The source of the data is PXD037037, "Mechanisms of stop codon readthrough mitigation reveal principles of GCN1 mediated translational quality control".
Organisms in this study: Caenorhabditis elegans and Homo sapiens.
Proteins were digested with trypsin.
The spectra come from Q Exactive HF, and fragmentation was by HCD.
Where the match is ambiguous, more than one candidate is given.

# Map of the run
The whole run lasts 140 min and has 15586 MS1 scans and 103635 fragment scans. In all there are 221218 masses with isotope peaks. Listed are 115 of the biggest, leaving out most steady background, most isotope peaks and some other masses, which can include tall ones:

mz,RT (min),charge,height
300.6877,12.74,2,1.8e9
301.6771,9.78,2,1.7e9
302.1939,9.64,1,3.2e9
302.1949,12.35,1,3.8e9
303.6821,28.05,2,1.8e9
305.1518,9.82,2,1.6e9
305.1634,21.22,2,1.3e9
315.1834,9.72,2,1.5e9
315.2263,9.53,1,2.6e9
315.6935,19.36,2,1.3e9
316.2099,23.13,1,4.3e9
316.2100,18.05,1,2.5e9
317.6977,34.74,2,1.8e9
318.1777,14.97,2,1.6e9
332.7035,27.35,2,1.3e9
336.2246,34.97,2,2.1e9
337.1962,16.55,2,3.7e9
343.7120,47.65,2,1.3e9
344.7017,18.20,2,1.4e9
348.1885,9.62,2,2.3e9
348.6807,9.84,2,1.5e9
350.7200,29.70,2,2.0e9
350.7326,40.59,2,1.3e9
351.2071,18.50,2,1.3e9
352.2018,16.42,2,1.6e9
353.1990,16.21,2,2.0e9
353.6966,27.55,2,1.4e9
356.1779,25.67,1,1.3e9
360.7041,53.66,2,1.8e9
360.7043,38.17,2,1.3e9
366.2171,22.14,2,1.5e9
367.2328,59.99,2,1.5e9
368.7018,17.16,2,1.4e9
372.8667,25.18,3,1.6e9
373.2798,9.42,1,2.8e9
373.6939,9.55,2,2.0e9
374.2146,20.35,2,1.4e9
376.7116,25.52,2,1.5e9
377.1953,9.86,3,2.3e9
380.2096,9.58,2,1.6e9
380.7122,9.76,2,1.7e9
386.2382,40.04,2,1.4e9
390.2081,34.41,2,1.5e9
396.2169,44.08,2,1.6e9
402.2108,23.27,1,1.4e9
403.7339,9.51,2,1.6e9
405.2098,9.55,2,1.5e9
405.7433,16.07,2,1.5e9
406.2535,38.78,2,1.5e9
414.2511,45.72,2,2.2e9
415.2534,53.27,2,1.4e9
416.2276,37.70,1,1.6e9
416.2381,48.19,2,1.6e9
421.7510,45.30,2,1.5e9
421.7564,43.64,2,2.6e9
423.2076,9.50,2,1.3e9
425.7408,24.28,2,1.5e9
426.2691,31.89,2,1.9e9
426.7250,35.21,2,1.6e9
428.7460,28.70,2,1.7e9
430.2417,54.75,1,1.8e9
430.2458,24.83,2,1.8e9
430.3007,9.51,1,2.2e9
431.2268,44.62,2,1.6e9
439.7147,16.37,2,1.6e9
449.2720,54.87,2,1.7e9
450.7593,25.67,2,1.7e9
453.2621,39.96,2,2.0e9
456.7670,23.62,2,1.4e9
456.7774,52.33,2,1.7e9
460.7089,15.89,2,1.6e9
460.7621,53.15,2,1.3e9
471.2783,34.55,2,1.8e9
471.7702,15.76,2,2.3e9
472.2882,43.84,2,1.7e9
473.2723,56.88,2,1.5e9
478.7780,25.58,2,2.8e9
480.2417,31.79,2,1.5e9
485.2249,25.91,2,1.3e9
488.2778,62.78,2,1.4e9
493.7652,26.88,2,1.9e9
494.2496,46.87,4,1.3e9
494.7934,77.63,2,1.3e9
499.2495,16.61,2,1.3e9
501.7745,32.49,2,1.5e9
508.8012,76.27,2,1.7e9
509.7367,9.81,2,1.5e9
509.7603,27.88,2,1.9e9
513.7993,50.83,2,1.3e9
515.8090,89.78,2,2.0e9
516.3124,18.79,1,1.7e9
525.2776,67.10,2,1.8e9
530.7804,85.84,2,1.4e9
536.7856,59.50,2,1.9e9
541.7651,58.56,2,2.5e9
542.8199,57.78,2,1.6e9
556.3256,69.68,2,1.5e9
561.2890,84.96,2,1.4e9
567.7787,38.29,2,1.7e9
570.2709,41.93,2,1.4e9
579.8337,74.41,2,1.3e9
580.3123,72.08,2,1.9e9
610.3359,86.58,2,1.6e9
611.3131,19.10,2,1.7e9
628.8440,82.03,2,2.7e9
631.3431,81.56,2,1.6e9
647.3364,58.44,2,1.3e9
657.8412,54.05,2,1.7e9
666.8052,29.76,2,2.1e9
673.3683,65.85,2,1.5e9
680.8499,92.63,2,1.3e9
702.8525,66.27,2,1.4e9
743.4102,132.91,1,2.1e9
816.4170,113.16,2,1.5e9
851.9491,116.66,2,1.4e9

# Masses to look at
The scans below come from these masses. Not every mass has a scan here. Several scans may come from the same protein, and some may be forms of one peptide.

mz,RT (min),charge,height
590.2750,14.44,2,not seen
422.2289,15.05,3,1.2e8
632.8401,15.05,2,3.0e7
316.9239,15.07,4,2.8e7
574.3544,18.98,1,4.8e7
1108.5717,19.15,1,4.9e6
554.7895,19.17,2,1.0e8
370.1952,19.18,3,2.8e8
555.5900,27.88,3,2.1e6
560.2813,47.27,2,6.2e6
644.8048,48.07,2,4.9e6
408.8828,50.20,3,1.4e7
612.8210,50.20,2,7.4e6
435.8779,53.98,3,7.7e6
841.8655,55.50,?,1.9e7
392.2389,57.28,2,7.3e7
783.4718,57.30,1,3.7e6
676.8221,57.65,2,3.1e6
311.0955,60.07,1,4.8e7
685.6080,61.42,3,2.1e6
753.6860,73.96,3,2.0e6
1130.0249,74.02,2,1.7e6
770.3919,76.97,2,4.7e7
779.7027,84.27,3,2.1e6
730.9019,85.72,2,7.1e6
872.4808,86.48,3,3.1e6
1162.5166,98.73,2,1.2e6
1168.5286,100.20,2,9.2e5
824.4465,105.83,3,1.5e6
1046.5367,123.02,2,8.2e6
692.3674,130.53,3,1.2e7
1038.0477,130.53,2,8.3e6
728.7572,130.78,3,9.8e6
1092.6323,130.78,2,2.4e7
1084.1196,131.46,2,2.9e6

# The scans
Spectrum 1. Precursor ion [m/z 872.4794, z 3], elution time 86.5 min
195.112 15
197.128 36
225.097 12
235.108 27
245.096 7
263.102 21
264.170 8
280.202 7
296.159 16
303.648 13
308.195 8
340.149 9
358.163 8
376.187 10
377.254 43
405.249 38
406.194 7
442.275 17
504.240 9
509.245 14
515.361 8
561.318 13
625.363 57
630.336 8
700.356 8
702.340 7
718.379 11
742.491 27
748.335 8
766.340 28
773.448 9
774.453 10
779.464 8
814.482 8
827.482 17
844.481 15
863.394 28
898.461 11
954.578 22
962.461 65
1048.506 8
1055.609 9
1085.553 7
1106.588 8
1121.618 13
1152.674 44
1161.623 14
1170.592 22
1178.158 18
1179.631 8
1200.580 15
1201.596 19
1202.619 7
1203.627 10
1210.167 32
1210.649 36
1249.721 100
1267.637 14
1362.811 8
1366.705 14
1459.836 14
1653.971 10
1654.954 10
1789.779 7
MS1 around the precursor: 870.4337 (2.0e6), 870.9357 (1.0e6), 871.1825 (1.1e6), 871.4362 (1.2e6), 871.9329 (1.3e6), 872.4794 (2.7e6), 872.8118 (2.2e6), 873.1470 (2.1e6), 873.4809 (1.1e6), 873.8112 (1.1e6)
Potential peptides:
1. VPPPPETPM[Oxidation]PPPLPPTPDQVIVRK [99%]
Protein: Splicing factor 3A subunit 1 (SF3A1, Q15459, Homo sapiens)
Identified fragments:
195.112 → int(PP)
197.128 → b2
245.096 → int(PM[Oxidation])
296.159 → int(PPT)
308.195 → int(PPL)
405.249 → int(PPPL)
515.361 → y4
625.363 → y11(2+)
700.356 → b7-18
718.379 → b7
742.491 → y6
827.482 → y15(2+)
898.461 → b9-64
954.578 → y8
962.461 → b9
1055.609 → y9
1152.674 → y10
1161.623 → y21(2+)
1178.158 → y22-64(2+)
1210.167 → y22(2+)
1249.721 → y11
1362.811 → y12
1366.705 → b13
1459.836 → y13
1653.971 → y15

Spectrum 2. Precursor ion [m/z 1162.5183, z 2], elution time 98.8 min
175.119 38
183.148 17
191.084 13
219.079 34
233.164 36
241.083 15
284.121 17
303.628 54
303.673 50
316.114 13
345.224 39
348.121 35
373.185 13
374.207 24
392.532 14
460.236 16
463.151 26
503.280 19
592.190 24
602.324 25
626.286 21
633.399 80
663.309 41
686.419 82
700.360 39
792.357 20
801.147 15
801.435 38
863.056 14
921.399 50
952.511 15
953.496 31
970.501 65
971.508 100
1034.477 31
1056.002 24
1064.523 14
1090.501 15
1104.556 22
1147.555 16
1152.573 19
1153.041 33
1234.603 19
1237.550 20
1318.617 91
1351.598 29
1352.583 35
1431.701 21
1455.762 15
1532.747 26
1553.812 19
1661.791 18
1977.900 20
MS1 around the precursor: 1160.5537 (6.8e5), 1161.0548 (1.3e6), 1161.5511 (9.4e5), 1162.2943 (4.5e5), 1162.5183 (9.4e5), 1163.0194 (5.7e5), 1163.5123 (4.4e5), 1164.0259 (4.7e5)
Potential peptides:
1. M[Oxidation]AEDEAETIGNLIEEC[Carbamidomethyl]GGLEK [99%]
Protein: Importin subunit alpha-3 (KPNA4, O00629, Homo sapiens)
Identified fragments:
191.084 → a2
219.079 → b2
284.121 → b3-64
316.114 → int(AED)
348.121 → b3
463.151 → b4
503.280 → y5
592.190 → b5
663.309 → y6
792.357 → y7
921.399 → y8
1034.477 → y9
1147.555 → y10
1318.617 → y12
1431.701 → y13
1532.747 → y14
1661.791 → y15

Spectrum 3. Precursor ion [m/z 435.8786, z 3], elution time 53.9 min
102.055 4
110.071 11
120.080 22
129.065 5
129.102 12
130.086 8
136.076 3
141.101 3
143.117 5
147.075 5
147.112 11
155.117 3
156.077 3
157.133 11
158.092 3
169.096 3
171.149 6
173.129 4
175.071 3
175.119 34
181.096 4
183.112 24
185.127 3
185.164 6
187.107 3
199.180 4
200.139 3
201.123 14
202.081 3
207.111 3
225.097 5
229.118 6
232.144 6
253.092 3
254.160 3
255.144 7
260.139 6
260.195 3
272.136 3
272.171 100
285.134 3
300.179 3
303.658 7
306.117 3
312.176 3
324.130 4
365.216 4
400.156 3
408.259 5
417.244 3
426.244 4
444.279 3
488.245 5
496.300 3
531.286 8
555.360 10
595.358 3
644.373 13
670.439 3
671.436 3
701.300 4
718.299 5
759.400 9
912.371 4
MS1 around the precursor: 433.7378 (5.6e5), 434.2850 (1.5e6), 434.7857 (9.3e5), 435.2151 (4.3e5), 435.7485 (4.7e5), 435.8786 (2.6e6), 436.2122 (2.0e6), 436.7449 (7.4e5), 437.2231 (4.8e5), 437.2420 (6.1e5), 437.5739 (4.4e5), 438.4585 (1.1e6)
Potential peptides:
1. AN[Deamidated]HFFTVTDPR [55%]
Protein: Sideroflexin-1 (SFXN1, Q9H9B4, Homo sapiens), if the peptide is right
Identified fragments:
110.071 → Imm-H
120.080 → Imm-F
158.092 → y1-17
173.129 → int(TV-28)
175.119 → y1
183.112 → int(TV-18)
201.123 → int(TV)
225.097 → int(N[Deamidated]H-28)
253.092 → int(N[Deamidated]H)
254.160 → y2-18
255.144 → y2-17
272.171 → y2
285.134 → int(HF)
306.117 → b3-18
324.130 → b3
488.245 → y4
701.300 → b6-18

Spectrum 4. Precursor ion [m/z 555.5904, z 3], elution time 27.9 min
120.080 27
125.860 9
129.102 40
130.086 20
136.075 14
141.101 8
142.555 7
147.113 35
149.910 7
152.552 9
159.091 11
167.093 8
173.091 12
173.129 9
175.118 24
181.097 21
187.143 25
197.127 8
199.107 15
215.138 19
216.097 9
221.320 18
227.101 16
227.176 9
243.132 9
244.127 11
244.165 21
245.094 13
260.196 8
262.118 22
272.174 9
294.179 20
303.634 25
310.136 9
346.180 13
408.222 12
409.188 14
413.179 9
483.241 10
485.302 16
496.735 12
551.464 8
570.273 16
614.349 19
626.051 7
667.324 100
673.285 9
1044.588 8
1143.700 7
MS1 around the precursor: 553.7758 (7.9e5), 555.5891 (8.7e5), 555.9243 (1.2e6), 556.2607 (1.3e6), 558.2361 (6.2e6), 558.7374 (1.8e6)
Potential peptides:
1. M[Oxidation]PEWLSTHPSHGNR [99%]
Protein: Metalloendopeptidase OMA1, mitochondrial (OMA1, Q96E52, Homo sapiens)
Identified fragments:
159.091 → Imm-W
175.118 → y1
181.097 → b2-64
245.094 → b2
346.180 → y3
413.179 → int(PEW)
483.241 → y4
496.735 → y9(2+)
570.273 → y5
667.324 → y6

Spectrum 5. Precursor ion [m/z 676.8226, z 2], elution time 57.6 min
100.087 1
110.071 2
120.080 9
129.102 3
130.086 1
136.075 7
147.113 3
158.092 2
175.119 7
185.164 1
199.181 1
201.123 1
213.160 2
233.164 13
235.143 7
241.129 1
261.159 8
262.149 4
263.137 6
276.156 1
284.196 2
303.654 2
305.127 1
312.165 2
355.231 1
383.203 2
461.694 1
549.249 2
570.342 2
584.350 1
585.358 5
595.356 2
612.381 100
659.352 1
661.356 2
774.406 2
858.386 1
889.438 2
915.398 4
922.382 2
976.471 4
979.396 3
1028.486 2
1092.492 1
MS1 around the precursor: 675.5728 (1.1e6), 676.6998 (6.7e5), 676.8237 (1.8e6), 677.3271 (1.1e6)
Potential peptides:
1. FLLGPM[Oxidation]EGSEEK [99%]
Protein: Pseudouridylate synthase TRUB2, mitochondrial (TRUB2, O95900, Homo sapiens)
Identified fragments:
120.080 → Imm-F
129.102 → y1-18
130.086 → y1-17
147.113 → y1
233.164 → a2
261.159 → b2
276.156 → y2
461.694 → y8(2+)
549.249 → y5
858.386 → y8-64
915.398 → y9-64
922.382 → y8
979.396 → y9
1028.486 → y10-64
1092.492 → y10

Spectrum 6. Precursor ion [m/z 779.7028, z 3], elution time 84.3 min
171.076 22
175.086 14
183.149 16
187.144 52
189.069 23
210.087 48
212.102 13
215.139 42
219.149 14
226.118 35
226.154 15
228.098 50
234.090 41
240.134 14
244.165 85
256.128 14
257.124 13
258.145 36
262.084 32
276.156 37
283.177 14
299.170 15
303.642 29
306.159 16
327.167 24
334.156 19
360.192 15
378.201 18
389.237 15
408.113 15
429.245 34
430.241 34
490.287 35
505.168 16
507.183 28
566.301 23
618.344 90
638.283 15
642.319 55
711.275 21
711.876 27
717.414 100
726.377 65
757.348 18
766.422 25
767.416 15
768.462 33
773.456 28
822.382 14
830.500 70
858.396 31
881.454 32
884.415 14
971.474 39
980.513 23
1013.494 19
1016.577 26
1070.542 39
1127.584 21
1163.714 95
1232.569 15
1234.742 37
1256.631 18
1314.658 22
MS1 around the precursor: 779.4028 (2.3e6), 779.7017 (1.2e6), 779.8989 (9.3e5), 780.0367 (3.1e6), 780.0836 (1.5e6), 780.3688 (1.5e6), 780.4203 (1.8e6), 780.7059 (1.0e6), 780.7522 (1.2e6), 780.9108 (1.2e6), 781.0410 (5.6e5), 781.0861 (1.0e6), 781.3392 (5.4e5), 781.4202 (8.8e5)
Potential peptides:
1. ASSVFWQQM[Oxidation]EFVDSLHGQPK [90%]
Protein: Metalloendopeptidase OMA1, mitochondrial (OMA1, Q96E52, Homo sapiens)
Identified fragments:
226.154 → y2-18
228.098 → b3-18
244.165 → y2
327.167 → b4-18
429.245 → y4
566.301 → y5
757.348 → y13-18(2+)
766.422 → y7
881.454 → y8
980.513 → y9
1127.584 → y10
1256.631 → y11

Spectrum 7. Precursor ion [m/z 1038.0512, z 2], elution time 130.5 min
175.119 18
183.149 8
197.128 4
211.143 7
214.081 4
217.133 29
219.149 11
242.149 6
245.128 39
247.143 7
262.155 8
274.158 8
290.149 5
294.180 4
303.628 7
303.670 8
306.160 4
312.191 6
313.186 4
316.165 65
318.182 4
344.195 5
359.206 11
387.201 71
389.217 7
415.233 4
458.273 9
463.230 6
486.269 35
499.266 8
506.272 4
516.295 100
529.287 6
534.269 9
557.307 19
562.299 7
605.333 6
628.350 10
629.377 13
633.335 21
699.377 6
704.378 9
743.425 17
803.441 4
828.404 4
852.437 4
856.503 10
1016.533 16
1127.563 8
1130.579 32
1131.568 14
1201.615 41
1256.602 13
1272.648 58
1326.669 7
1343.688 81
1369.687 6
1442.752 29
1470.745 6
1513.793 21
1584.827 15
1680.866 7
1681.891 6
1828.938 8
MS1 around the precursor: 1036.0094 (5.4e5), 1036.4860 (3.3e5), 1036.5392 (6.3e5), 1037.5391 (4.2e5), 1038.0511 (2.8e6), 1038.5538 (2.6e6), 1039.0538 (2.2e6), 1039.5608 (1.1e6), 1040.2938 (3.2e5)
Potential peptides:
1. FVPFAAVAAANC[Carbamidomethyl]INIPLMR [99%]
Protein: Sideroflexin-1 (SFXN1, Q9H9B4, Homo sapiens) (or a close relative)
Identified fragments:
175.119 → y1
183.149 → int(IP-28)
197.128 → int(VP)
211.143 → int(IP)
217.133 → int(PF-28)
219.149 → a2
242.149 → int(AAV)
245.128 → int(PF)
247.143 → b2
290.149 → int(FAA)
306.160 → y2
313.186 → int(AAVA)
316.165 → int(PFA)
344.195 → b3
387.201 → int(PFAA)
389.217 → int(FAAV)
415.233 → int(VPFA)
486.269 → int(PFAAV)
499.266 → y4-17
516.295 → y4
557.307 → int(PFAAVA)
562.299 → b5
629.377 → y5
633.335 → b6
743.425 → y6
803.441 → b8
856.503 → y7
1016.533 → y8
1130.579 → y9
1201.615 → y10
1272.648 → y11
1326.669 → y12-17
1343.688 → y12
1442.752 → y13
1513.793 → y14
1584.827 → y15
1828.938 → y17

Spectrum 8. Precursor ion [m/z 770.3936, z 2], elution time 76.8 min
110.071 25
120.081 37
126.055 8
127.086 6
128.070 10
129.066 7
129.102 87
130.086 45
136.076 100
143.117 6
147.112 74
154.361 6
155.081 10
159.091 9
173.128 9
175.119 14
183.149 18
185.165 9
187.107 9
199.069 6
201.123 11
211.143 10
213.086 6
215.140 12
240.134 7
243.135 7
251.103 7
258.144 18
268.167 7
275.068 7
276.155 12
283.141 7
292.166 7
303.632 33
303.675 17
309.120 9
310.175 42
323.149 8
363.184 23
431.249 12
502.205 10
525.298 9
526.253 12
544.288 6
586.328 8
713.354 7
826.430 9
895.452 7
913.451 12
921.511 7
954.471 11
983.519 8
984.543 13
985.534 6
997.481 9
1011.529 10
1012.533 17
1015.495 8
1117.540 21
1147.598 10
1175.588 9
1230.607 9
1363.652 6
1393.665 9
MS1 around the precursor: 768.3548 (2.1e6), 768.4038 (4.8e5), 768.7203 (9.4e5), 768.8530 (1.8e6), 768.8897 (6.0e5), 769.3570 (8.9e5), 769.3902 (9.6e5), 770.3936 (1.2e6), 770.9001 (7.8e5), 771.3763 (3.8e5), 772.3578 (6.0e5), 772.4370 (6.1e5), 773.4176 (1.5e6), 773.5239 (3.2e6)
Potential peptides:
1. KGPLEWQDYIYK [90%]
Protein: Gem-associated protein 6 (GEMIN6, Q8WXD5, Homo sapiens)
Identified fragments:
129.102 → y1-18
130.086 → y1-17
136.076 → Imm-Y
147.112 → y1
159.091 → Imm-W
268.167 → int(GPL)
292.166 → y2-18
310.175 → y2
525.298 → b5
586.328 → y4
954.471 → b8
997.481 → y7-18
1015.495 → y7
1117.540 → b9
1230.607 → b10
1393.665 → b11

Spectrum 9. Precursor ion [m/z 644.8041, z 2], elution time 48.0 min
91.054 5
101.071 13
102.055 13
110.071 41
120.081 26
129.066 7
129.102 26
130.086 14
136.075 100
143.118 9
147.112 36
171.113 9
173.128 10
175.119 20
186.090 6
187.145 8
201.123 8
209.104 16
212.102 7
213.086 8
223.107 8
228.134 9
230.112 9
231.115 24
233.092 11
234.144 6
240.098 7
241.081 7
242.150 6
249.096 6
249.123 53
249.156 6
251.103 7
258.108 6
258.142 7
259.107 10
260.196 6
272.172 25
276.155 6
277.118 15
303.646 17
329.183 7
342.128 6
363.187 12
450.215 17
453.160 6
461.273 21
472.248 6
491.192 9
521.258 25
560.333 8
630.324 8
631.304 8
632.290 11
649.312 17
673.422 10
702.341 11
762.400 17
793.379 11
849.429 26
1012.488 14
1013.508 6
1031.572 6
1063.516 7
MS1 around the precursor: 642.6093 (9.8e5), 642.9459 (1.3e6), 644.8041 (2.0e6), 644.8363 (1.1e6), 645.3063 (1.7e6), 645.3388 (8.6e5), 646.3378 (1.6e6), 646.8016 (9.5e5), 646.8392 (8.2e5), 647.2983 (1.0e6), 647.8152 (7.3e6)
Potential peptides:
1. EFYSLQASSEK [99%]
Protein: Progesterone-induced-blocking factor 1 (PIBF1, Q8WXW3, Homo sapiens)
Identified fragments:
101.071 → Imm-Q
102.055 → a1
120.081 → Imm-F
129.102 → y1-18
130.086 → y1-17
136.075 → Imm-Y
147.112 → y1
173.128 → int(SL-28)
201.123 → int(SL)
223.107 → int(YS-28)
233.092 → int(YS-18)
242.150 → int(LQ)
249.123 → a2
251.103 → int(YS)
258.142 → y2-18
259.107 → b2-18
276.155 → y2
277.118 → b2
329.183 → int(SLQ)
363.187 → y3
450.215 → y4
521.258 → y5
631.304 → y6-18
632.290 → y6-17
649.312 → y6
762.400 → y7
849.429 → y8
1012.488 → y9

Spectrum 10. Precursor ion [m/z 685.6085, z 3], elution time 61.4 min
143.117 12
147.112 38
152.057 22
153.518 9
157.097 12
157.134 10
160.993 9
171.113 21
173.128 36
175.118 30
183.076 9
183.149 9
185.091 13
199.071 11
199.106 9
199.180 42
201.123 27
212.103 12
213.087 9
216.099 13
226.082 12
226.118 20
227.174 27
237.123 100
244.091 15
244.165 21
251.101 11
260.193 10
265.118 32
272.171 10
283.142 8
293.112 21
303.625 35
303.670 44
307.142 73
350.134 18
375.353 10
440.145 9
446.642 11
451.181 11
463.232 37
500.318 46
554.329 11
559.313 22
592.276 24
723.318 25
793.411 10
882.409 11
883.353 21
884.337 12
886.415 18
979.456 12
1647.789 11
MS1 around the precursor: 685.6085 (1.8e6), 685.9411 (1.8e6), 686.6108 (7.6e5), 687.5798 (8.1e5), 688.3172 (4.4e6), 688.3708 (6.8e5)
Potential peptides:
1. TYADYESVNEC[Carbamidomethyl]MEGVC[Carbamidomethyl]K [99%]
Protein: Enhancer of rudimentary homolog (ERH, P84090, Homo sapiens)
Identified fragments:
147.112 → y1
237.123 → a2
265.118 → b2
307.142 → y2
350.134 → int(YAD)
451.181 → b4
463.232 → y4
592.276 → y5
723.318 → y6
883.353 → y7

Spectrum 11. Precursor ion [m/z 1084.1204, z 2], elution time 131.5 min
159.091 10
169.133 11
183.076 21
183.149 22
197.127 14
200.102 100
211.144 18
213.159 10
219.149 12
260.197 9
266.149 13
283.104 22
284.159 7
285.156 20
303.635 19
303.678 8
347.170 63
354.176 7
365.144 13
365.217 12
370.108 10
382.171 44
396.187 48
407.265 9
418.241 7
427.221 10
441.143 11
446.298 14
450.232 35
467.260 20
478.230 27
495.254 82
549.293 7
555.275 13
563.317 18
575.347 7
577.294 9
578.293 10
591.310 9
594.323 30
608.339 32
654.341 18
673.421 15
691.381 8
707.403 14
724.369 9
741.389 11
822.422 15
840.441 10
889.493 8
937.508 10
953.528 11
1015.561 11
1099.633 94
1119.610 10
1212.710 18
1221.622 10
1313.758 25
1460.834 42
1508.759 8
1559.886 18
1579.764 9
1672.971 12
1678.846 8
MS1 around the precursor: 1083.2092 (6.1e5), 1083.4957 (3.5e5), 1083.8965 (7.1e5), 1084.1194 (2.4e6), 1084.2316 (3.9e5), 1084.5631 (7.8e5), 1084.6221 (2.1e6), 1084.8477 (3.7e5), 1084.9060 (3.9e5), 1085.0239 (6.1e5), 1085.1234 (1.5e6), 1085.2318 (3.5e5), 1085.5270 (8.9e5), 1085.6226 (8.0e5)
Potential peptides:
1. LNGQ[Ammonia-loss]VLVFTLPLTDQVSVIK [65%]
2. LN[Ammonia-loss]GQVLVFTLPLTDQVSVIK [10%]
Protein: Splicing factor 3A subunit 1 (SF3A1, Q15459, Homo sapiens), if the peptide is right
Identified fragments (first sequence):
260.197 → y2
283.104 → int(NGQ[Ammonia-loss])
285.156 → b3
382.171 → int(NGQ[Ammonia-loss]V)
396.187 → b4
446.298 → y4
467.260 → a5
478.230 → b5-17
495.254 → b5
555.275 → int(PLTDQ)
591.310 → b6-17
608.339 → b6
654.341 → int(PLTDQV)
673.421 → y6
707.403 → b7
889.493 → y8
937.508 → b9-18
1099.633 → y10
1212.710 → y11
1313.758 → y12
1460.834 → y13
1559.886 → y14
1672.971 → y15

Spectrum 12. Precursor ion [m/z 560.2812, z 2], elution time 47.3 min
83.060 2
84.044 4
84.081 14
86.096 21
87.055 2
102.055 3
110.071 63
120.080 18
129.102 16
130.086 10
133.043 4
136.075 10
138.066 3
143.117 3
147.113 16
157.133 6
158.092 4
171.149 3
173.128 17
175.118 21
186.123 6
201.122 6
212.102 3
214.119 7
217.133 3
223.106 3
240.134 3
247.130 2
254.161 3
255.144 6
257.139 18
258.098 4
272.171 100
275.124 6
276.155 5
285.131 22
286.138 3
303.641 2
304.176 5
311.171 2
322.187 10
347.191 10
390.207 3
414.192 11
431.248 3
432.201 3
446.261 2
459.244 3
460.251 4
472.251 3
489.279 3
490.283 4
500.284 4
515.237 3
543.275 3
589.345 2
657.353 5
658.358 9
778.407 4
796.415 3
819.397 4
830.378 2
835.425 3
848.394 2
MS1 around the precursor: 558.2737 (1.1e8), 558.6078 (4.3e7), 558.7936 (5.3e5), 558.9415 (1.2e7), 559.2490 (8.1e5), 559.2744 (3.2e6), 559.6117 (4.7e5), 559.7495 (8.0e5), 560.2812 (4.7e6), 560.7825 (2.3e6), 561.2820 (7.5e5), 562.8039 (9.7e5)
Potential peptides:
1. HFFTVTDPR [99%]
Protein: Sideroflexin-1 (SFXN1, Q9H9B4, Homo sapiens) (or a close relative)
Identified fragments:
110.071 → Imm-H
120.080 → Imm-F
158.092 → y1-17
173.128 → int(TV-28)
175.118 → y1
201.122 → int(TV)
254.161 → y2-18
255.144 → y2-17
257.139 → a2
272.171 → y2
285.131 → b2
414.192 → b3-18
432.201 → b3
515.237 → b4-18
830.378 → b7-18
835.425 → y7
848.394 → b7

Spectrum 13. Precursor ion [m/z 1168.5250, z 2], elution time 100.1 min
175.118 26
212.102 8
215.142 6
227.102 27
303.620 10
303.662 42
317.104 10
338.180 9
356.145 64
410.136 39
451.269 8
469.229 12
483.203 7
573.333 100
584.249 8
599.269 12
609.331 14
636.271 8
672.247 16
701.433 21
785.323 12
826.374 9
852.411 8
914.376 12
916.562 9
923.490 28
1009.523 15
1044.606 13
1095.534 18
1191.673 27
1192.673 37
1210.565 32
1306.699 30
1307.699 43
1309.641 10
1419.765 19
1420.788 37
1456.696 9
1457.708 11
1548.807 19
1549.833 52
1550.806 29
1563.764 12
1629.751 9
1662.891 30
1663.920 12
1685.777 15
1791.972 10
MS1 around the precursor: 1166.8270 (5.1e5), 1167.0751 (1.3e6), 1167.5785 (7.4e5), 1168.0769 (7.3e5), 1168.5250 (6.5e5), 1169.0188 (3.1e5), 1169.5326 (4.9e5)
Potential peptides:
1. DFM[Oxidation]IQGGDFVN[Deamidated]GDGTGVASIYR [99%]
Protein: Peptidyl-prolyl cis-trans isomerase H (PPIH, O43447, Homo sapiens)
Identified fragments:
175.118 → y1
338.180 → y2
410.136 → b3
451.269 → y3
609.331 → y5
923.490 → y9
1095.534 → y11
1210.565 → y12
1309.641 → y13
1456.696 → y14
1457.708 → y14+i
1685.777 → y17

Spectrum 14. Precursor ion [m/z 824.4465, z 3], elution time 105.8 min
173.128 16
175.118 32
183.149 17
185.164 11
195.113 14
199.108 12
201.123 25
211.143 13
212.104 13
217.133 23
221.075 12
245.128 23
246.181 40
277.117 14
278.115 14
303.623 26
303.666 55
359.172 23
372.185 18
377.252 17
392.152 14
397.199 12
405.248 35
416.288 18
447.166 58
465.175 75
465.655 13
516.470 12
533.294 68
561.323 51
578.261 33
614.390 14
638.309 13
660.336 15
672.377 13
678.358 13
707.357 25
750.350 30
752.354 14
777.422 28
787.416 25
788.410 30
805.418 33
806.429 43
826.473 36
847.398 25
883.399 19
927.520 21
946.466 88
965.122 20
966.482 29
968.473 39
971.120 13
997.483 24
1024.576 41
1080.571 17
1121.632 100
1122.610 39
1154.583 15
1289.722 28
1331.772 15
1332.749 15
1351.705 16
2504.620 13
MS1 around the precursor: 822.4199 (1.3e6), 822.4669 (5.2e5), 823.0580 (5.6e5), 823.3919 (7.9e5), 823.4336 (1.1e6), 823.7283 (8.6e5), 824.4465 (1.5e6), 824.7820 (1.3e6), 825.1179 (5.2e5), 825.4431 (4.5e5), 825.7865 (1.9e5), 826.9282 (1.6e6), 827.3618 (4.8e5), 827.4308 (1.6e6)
Potential peptides:
1. VPPPPETPMPPPLPPTPDQVIVR [90%]
Protein: Splicing factor 3A subunit 1 (SF3A1, Q15459, Homo sapiens)
Identified fragments:
175.118 → y1
405.248 → int(PPPL)
561.323 → y10(2+)
614.390 → y5
638.309 → int(PTPDQV)
826.473 → y7
927.520 → y8
946.466 → b9
1024.576 → y9
1080.571 → y20-18(2+)
1121.632 → y10
1331.772 → y12

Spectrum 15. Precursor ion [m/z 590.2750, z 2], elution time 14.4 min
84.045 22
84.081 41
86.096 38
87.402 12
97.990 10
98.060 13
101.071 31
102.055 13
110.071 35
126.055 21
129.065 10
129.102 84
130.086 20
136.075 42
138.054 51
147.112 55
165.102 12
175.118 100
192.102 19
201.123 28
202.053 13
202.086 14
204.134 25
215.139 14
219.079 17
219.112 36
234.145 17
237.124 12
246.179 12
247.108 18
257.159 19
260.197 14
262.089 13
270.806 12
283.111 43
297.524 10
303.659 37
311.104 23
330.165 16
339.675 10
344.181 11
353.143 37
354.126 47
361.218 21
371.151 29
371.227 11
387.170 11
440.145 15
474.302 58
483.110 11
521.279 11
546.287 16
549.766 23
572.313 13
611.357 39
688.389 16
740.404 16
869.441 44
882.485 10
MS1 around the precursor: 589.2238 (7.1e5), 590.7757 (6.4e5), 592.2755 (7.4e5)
Potential peptides:
1. M[Oxidation]YEEHLK[Carboxymethyl]R [75%]
Protein: Enhancer of rudimentary homolog (ERH, P84090, Homo sapiens), if the peptide is right
Identified fragments:
84.045 → Imm-E-18
86.096 → Imm-L/I
102.055 → Imm-E
110.071 → Imm-H
136.075 → Imm-Y
175.118 → y1
247.108 → b2-64
283.111 → a2
311.104 → b2
361.218 → y2
440.145 → b3
474.302 → y3
611.357 → y4
740.404 → y5
869.441 → y6

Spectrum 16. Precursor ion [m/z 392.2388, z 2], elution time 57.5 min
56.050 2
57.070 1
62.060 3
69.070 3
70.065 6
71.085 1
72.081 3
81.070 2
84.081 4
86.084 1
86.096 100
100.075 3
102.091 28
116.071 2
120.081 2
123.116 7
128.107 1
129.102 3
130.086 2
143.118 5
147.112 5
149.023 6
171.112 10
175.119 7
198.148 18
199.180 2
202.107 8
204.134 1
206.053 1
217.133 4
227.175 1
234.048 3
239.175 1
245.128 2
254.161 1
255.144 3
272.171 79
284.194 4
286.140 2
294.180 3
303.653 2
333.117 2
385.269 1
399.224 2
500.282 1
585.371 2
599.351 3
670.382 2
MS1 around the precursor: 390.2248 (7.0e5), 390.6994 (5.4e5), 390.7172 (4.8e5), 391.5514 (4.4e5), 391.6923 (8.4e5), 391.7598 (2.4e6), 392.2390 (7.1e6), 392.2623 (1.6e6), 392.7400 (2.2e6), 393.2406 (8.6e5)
Potential peptides:
1. IGLLDPR [98%]
Protein: Splicing factor 3A subunit 1 (SF3A1, Q15459, Homo sapiens)
Identified fragments:
70.065 → Imm-P
86.096 → Imm-L/I
143.118 → a2
171.112 → b2
175.119 → y1
199.180 → int(LL-28)
227.175 → int(LL)
254.161 → y2-18
255.144 → y2-17
272.171 → y2
284.194 → b3
399.224 → int(GLLD)
500.282 → y4
670.382 → y6

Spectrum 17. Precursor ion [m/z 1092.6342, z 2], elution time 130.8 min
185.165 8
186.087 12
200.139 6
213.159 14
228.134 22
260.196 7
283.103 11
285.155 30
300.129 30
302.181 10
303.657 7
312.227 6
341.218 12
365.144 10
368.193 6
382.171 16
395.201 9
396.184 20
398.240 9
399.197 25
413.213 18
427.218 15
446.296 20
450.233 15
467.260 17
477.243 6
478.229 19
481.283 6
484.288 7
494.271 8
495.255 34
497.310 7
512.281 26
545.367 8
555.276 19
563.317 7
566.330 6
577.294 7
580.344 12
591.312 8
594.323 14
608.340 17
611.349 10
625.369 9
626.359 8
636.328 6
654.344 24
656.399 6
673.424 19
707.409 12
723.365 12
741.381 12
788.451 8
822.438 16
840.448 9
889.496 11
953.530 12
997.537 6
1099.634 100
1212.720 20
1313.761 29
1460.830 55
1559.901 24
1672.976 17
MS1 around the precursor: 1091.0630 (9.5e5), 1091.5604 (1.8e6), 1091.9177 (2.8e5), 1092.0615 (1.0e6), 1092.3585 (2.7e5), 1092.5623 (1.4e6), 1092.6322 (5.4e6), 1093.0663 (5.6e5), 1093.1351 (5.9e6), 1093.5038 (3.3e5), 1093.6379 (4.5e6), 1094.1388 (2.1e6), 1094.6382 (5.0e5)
Potential peptides:
1. LNGQVLVFTLPLTDQVSVIK [98%]
Protein: Splicing factor 3A subunit 1 (SF3A1, Q15459, Homo sapiens)
Identified fragments:
185.165 → int(VL-28)
186.087 → int(GQ)
200.139 → a2
213.159 → int(VL)
228.134 → b2
260.196 → y2
285.155 → b3
300.129 → int(NGQ)
312.227 → int(VLV)
341.218 → int(QVL)
395.201 → b4-18
396.184 → b4-17
398.240 → int(GQVL)
399.197 → int(NGQV)
413.213 → b4
427.218 → int(PLTD)
446.296 → y4
484.288 → a5
494.271 → b5-18
495.255 → b5-17
512.281 → b5
545.367 → y5
555.276 → int(PLTDQ)
608.340 → b6-17
625.369 → b6
654.344 → int(PLTDQV)
656.399 → y6-17
673.424 → y6
707.409 → b7-17
788.451 → y7
889.496 → y8
1099.634 → y10
1212.720 → y11
1313.761 → y12
1460.830 → y13
1559.901 → y14
1672.976 → y15

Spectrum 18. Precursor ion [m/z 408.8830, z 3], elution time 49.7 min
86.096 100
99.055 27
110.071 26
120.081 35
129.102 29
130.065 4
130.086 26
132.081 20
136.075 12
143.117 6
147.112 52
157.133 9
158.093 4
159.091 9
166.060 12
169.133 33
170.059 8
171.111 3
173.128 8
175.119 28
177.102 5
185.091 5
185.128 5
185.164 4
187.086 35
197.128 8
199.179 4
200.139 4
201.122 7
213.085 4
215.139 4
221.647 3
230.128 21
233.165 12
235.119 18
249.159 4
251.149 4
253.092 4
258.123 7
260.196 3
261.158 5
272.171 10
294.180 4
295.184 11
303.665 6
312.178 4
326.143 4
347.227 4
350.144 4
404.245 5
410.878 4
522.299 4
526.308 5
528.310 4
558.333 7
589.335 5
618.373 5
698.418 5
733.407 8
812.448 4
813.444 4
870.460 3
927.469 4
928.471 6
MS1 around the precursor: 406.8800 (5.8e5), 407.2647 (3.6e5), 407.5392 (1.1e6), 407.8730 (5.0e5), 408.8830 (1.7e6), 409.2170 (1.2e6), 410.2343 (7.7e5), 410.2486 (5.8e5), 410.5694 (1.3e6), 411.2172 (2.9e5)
Potential peptides:
1. AWPHDTIGSLK [98%]
Protein: Transmembrane and ubiquitin-like domain-containing protein 1 (TMUB1, Q9BVT8, Homo sapiens)
Identified fragments:
86.096 → Imm-L/I
110.071 → Imm-H
129.102 → y1-18
130.086 → y1-17
147.112 → y1
159.091 → Imm-W
230.128 → a2
258.123 → b2
260.196 → y2
347.227 → y3
350.144 → int(PHD)
404.245 → y4
618.373 → y6
733.407 → y7
870.460 → y8

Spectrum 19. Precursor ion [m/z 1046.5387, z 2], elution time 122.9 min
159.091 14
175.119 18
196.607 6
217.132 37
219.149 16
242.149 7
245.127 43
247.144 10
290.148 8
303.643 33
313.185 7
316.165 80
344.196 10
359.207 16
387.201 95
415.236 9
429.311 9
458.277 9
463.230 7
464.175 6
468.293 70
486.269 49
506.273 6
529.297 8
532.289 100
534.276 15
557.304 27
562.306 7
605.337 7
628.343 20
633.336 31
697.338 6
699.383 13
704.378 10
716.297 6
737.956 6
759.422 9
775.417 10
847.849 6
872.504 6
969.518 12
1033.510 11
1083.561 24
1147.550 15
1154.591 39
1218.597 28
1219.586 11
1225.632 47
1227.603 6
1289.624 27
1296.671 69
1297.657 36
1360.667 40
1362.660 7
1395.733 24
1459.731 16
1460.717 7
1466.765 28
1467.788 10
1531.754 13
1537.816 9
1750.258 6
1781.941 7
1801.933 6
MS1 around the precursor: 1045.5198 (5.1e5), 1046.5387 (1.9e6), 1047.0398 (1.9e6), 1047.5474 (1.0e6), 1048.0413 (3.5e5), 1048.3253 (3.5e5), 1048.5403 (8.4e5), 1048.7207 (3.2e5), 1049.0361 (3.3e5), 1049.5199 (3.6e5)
Compared with scan 7, the neutral mass is about 16.97 Da heavier. Shared peaks include that scan's b2, b3, b5, b6 and y1. Shifted by that mass: scan 7's y9 to 1147.550, y10 to 1218.597, y11 to 1289.624, y12 to 1360.667, y13 to 1459.731.
Potential peptides:
1. FVPFAAVAAAN[Deamidated]C[Carbamidomethyl]INIPLM[Oxidation]R [65%]
2. FVPFAAVAAANC[Carbamidomethyl]IN[Deamidated]IPLM[Oxidation]R [25%]
Protein: Sideroflexin-1 (SFXN1, Q9H9B4, Homo sapiens) (or a close relative)
Identified fragments (first sequence):
175.119 → y1
219.149 → a2
242.149 → int(AAV)
247.144 → b2
290.148 → int(FAA)
313.185 → int(AAVA)
316.165 → int(PFA)
344.196 → b3
387.201 → int(PFAA)
415.236 → int(VPFA)
468.293 → y4-64
486.269 → int(PFAAV)
532.289 → y4
557.304 → int(PFAAVA)
562.306 → b5
628.343 → y5-17
633.336 → b6
759.422 → y6
872.504 → y7
1083.561 → y9-64
1147.550 → y9
1154.591 → y10-64
1218.597 → y10
1225.632 → y11-64
1289.624 → y11
1296.671 → y12-64
1360.667 → y12
1395.733 → y13-64
1459.731 → y13
1537.816 → y15-64
1781.941 → y17-64

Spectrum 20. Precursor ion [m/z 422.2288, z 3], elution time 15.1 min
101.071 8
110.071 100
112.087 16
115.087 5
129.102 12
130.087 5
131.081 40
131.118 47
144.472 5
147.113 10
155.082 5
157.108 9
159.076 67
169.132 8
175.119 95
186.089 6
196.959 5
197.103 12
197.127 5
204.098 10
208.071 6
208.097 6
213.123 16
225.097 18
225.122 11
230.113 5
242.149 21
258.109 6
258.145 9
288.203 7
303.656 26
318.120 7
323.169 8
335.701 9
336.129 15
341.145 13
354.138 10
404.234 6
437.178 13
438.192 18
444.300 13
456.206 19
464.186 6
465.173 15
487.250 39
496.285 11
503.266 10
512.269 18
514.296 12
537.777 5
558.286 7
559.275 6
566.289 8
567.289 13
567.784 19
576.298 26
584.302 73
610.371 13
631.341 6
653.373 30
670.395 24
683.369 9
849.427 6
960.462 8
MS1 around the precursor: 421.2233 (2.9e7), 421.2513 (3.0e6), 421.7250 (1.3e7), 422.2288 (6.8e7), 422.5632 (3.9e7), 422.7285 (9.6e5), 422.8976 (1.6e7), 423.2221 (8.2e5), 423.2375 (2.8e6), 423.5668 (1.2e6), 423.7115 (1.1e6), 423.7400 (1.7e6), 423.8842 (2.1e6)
Potential peptides:
1. IQESHPELRR [99%]
Protein: Sideroflexin-1 (SFXN1, Q9H9B4, Homo sapiens)
Identified fragments:
101.071 → Imm-Q
110.071 → Imm-H
112.087 → Imm-R-17
157.108 → y1-18
175.119 → y1
225.122 → b2-17
242.149 → b2
335.701 → y5(2+)
336.129 → int(ESH-18)
354.138 → int(ESH)
404.234 → y6(2+)
444.300 → y3
496.285 → int(PELR)
503.266 → y8-18(2+)
512.269 → y8(2+)
567.289 → y9-18(2+)
567.784 → y9-17(2+)
576.298 → y9(2+)
653.373 → y5-17
670.395 → y5

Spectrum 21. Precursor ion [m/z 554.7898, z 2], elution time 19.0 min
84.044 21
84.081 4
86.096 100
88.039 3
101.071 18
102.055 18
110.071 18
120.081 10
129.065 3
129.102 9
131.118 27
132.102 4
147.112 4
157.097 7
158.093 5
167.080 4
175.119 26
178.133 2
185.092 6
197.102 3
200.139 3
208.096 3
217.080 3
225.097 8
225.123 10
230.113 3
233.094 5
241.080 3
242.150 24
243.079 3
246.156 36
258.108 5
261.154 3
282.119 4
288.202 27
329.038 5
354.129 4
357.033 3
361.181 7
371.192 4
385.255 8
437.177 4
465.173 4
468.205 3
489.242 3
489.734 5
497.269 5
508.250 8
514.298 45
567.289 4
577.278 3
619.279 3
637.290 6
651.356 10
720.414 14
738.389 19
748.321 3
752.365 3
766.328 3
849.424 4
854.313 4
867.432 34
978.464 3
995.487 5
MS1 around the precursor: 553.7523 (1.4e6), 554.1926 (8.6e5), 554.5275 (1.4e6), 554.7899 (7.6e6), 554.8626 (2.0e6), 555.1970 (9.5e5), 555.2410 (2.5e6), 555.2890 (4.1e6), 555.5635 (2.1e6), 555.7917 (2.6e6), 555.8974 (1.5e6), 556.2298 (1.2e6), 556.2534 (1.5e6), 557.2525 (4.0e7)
Against scan 20, the neutral mass is about 156.10 Da lighter. Recurring here: that scan's b2 and y1. Moved by the same mass: that scan's y3 to 288.202 (y2 here), y5 to 514.298 (y4 here).
Potential peptides:
1. IQESHPELR [99%]
Protein: Sideroflexin-1 (SFXN1, Q9H9B4, Homo sapiens)
Identified fragments:
84.044 → Imm-E-18
86.096 → Imm-L/I
101.071 → Imm-Q
102.055 → Imm-E
110.071 → Imm-H
158.093 → y1-17
175.119 → y1
197.102 → int(SH-28)
217.080 → int(ES)
225.097 → int(SH)
225.123 → b2-17
230.113 → int(QE-28)
242.150 → b2
258.108 → int(QE)
288.202 → y2
361.181 → y6-17(2+)
371.192 → b3
489.242 → y8-18(2+)
489.734 → y8-17(2+)
497.269 → y4-17
514.298 → y4
577.278 → b5-18
651.356 → y5
738.389 → y6
849.424 → y7-18
867.432 → y7
978.464 → y8-17
995.487 → y8

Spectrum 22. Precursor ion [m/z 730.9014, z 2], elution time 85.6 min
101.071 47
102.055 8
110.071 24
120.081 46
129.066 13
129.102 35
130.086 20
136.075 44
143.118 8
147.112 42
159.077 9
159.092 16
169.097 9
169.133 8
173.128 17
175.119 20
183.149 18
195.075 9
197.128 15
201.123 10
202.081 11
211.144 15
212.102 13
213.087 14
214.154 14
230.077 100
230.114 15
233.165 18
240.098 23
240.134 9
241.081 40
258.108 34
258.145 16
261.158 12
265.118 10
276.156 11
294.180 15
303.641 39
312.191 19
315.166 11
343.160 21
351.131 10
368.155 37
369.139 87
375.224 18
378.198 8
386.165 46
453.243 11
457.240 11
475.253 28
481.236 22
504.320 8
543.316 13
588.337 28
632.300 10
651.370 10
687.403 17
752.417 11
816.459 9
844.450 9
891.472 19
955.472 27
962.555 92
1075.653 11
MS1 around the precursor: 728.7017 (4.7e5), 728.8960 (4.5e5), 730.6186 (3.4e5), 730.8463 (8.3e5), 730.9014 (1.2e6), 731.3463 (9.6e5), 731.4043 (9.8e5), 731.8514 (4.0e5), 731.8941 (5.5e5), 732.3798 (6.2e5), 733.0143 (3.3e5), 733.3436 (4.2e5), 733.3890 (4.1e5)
Potential peptides:
1. QEQIPLTYIVEK [99%]
Protein: Metalloendopeptidase OMA1, mitochondrial (OMA1, Q96E52, Homo sapiens)
Identified fragments:
101.071 → a1
102.055 → Imm-E
129.102 → y1-18
130.086 → y1-17
136.075 → Imm-Y
147.112 → y1
183.149 → int(IP-28)
211.144 → int(IP)
230.114 → a2
240.098 → b2-18
241.081 → b2-17
258.108 → b2
258.145 → y2-18
265.118 → int(TY)
276.156 → y2
294.180 → int(PLT-18)
312.191 → int(PLT)
368.155 → b3-18
369.139 → b3-17
375.224 → y3
386.165 → b3
475.253 → int(PLTY)
481.236 → b4-18
588.337 → int(PLTYI)
651.370 → y5
687.403 → int(PLTYIV)
752.417 → y6
962.555 → y8

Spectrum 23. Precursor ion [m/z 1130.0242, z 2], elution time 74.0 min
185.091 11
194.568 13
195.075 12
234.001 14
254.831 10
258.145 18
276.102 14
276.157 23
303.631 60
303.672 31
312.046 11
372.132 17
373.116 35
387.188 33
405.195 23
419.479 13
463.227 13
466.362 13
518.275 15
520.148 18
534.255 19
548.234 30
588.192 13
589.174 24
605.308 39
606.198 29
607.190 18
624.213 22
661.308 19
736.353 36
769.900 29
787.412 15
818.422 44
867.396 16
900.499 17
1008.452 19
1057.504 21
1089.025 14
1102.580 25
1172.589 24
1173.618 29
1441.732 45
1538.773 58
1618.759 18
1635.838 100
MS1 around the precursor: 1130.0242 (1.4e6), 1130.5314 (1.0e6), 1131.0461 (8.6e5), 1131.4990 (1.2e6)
Potential peptides:
1. QM[Oxidation]NM[Oxidation]SPPPGNAGPVIMSIEEK [99%]
Protein: Polyadenylate-binding protein 2 (PABPN1, Q86U42, Homo sapiens) (or a close relative)
Identified fragments:
185.091 → int(SP)
258.145 → y2-18
276.102 → b2
276.157 → y2
372.132 → b3-18
373.116 → b3-17
387.188 → y3-18
405.195 → y3
463.227 → int(PPPGN)
518.275 → y4
520.148 → b4-17
605.308 → y5
606.198 → b5-18
607.190 → b5-17
624.213 → b5
736.353 → y6
769.900 → y15(2+)
818.422 → y16(2+)
1057.504 → y20-17(2+)
1102.580 → y10
1173.618 → y11
1441.732 → y14
1538.773 → y15
1635.838 → y16

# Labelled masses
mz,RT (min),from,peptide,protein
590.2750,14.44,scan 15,M[Oxidation]YEEHLK[Carboxymethyl]R (uncertain),"ERH, if the peptide is right"
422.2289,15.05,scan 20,IQESHPELRR,SFXN1
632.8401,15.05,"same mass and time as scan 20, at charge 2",IQESHPELRR,SFXN1
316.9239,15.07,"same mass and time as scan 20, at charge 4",IQESHPELRR,SFXN1
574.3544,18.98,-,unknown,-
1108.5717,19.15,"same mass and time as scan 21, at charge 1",IQESHPELR,SFXN1
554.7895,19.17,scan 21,IQESHPELR,SFXN1
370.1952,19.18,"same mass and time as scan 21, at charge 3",IQESHPELR,SFXN1
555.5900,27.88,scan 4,M[Oxidation]PEWLSTHPSHGNR,OMA1
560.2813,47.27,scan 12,HFFTVTDPR,SFXN1 (or a close relative)
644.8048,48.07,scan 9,EFYSLQASSEK,PIBF1
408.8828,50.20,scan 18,AWPHDTIGSLK,TMUB1
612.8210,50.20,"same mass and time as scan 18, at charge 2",AWPHDTIGSLK,TMUB1
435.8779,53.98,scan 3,AN[Deamidated]HFFTVTDPR (uncertain),"SFXN1, if the peptide is right"
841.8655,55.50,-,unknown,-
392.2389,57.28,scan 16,IGLLDPR,SF3A1
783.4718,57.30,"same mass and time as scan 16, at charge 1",IGLLDPR,SF3A1
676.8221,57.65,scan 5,FLLGPM[Oxidation]EGSEEK,TRUB2
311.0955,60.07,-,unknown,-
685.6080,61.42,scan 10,TYADYESVNEC[Carbamidomethyl]MEGVC[Carbamidomethyl]K,ERH
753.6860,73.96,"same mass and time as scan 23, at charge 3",QM[Oxidation]NM[Oxidation]SPPPGNAGPVIMSIEEK,PABPN1 (or a close relative)
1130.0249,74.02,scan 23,QM[Oxidation]NM[Oxidation]SPPPGNAGPVIMSIEEK,PABPN1 (or a close relative)
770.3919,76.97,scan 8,KGPLEWQDYIYK,GEMIN6
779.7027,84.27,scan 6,ASSVFWQQM[Oxidation]EFVDSLHGQPK,OMA1
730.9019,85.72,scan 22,QEQIPLTYIVEK,OMA1
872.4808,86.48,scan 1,VPPPPETPM[Oxidation]PPPLPPTPDQVIVRK,SF3A1
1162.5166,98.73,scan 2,M[Oxidation]AEDEAETIGNLIEEC[Carbamidomethyl]GGLEK,KPNA4
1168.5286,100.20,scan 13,DFM[Oxidation]IQGGDFVN[Deamidated]GDGTGVASIYR,PPIH
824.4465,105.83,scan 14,VPPPPETPMPPPLPPTPDQVIVR,SF3A1
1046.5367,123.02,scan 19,FVPFAAVAAAN[Deamidated]C[Carbamidomethyl]INIPLM[Oxidation]R (site uncertain),SFXN1 (or a close relative)
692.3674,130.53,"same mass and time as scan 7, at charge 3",FVPFAAVAAANC[Carbamidomethyl]INIPLMR,SFXN1 (or a close relative)
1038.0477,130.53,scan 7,FVPFAAVAAANC[Carbamidomethyl]INIPLMR,SFXN1 (or a close relative)
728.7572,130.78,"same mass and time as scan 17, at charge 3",LNGQVLVFTLPLTDQVSVIK,SF3A1
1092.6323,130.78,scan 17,LNGQVLVFTLPLTDQVSVIK,SF3A1
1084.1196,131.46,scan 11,LNGQ[Ammonia-loss]VLVFTLPLTDQVSVIK (uncertain),"SF3A1, if the peptide is right"

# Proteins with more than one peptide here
- Scans 1, 14, 16 and 17: 4 peptides of Splicing factor 3A subunit 1 (SF3A1, Q15459, Homo sapiens). These scans cover residues 368-391, 431-437 and 722-741 of its 793 residues. Scan 11 may belong here too.
- Scans 4, 6 and 22: 3 peptides of Metalloendopeptidase OMA1, mitochondrial (OMA1, Q96E52, Homo sapiens). These scans cover residues 412-445 and 509-520 of its 524 residues.
- Scans 7, 12, 19, 20 and 21: 4 peptides of Sideroflexin-1 (SFXN1, Q9H9B4, Homo sapiens). These scans cover residues 27-35, 179-197 and 306-315 of its 322 residues. 2 of the peptides could also come from a close relative. Scan 3 may belong here too.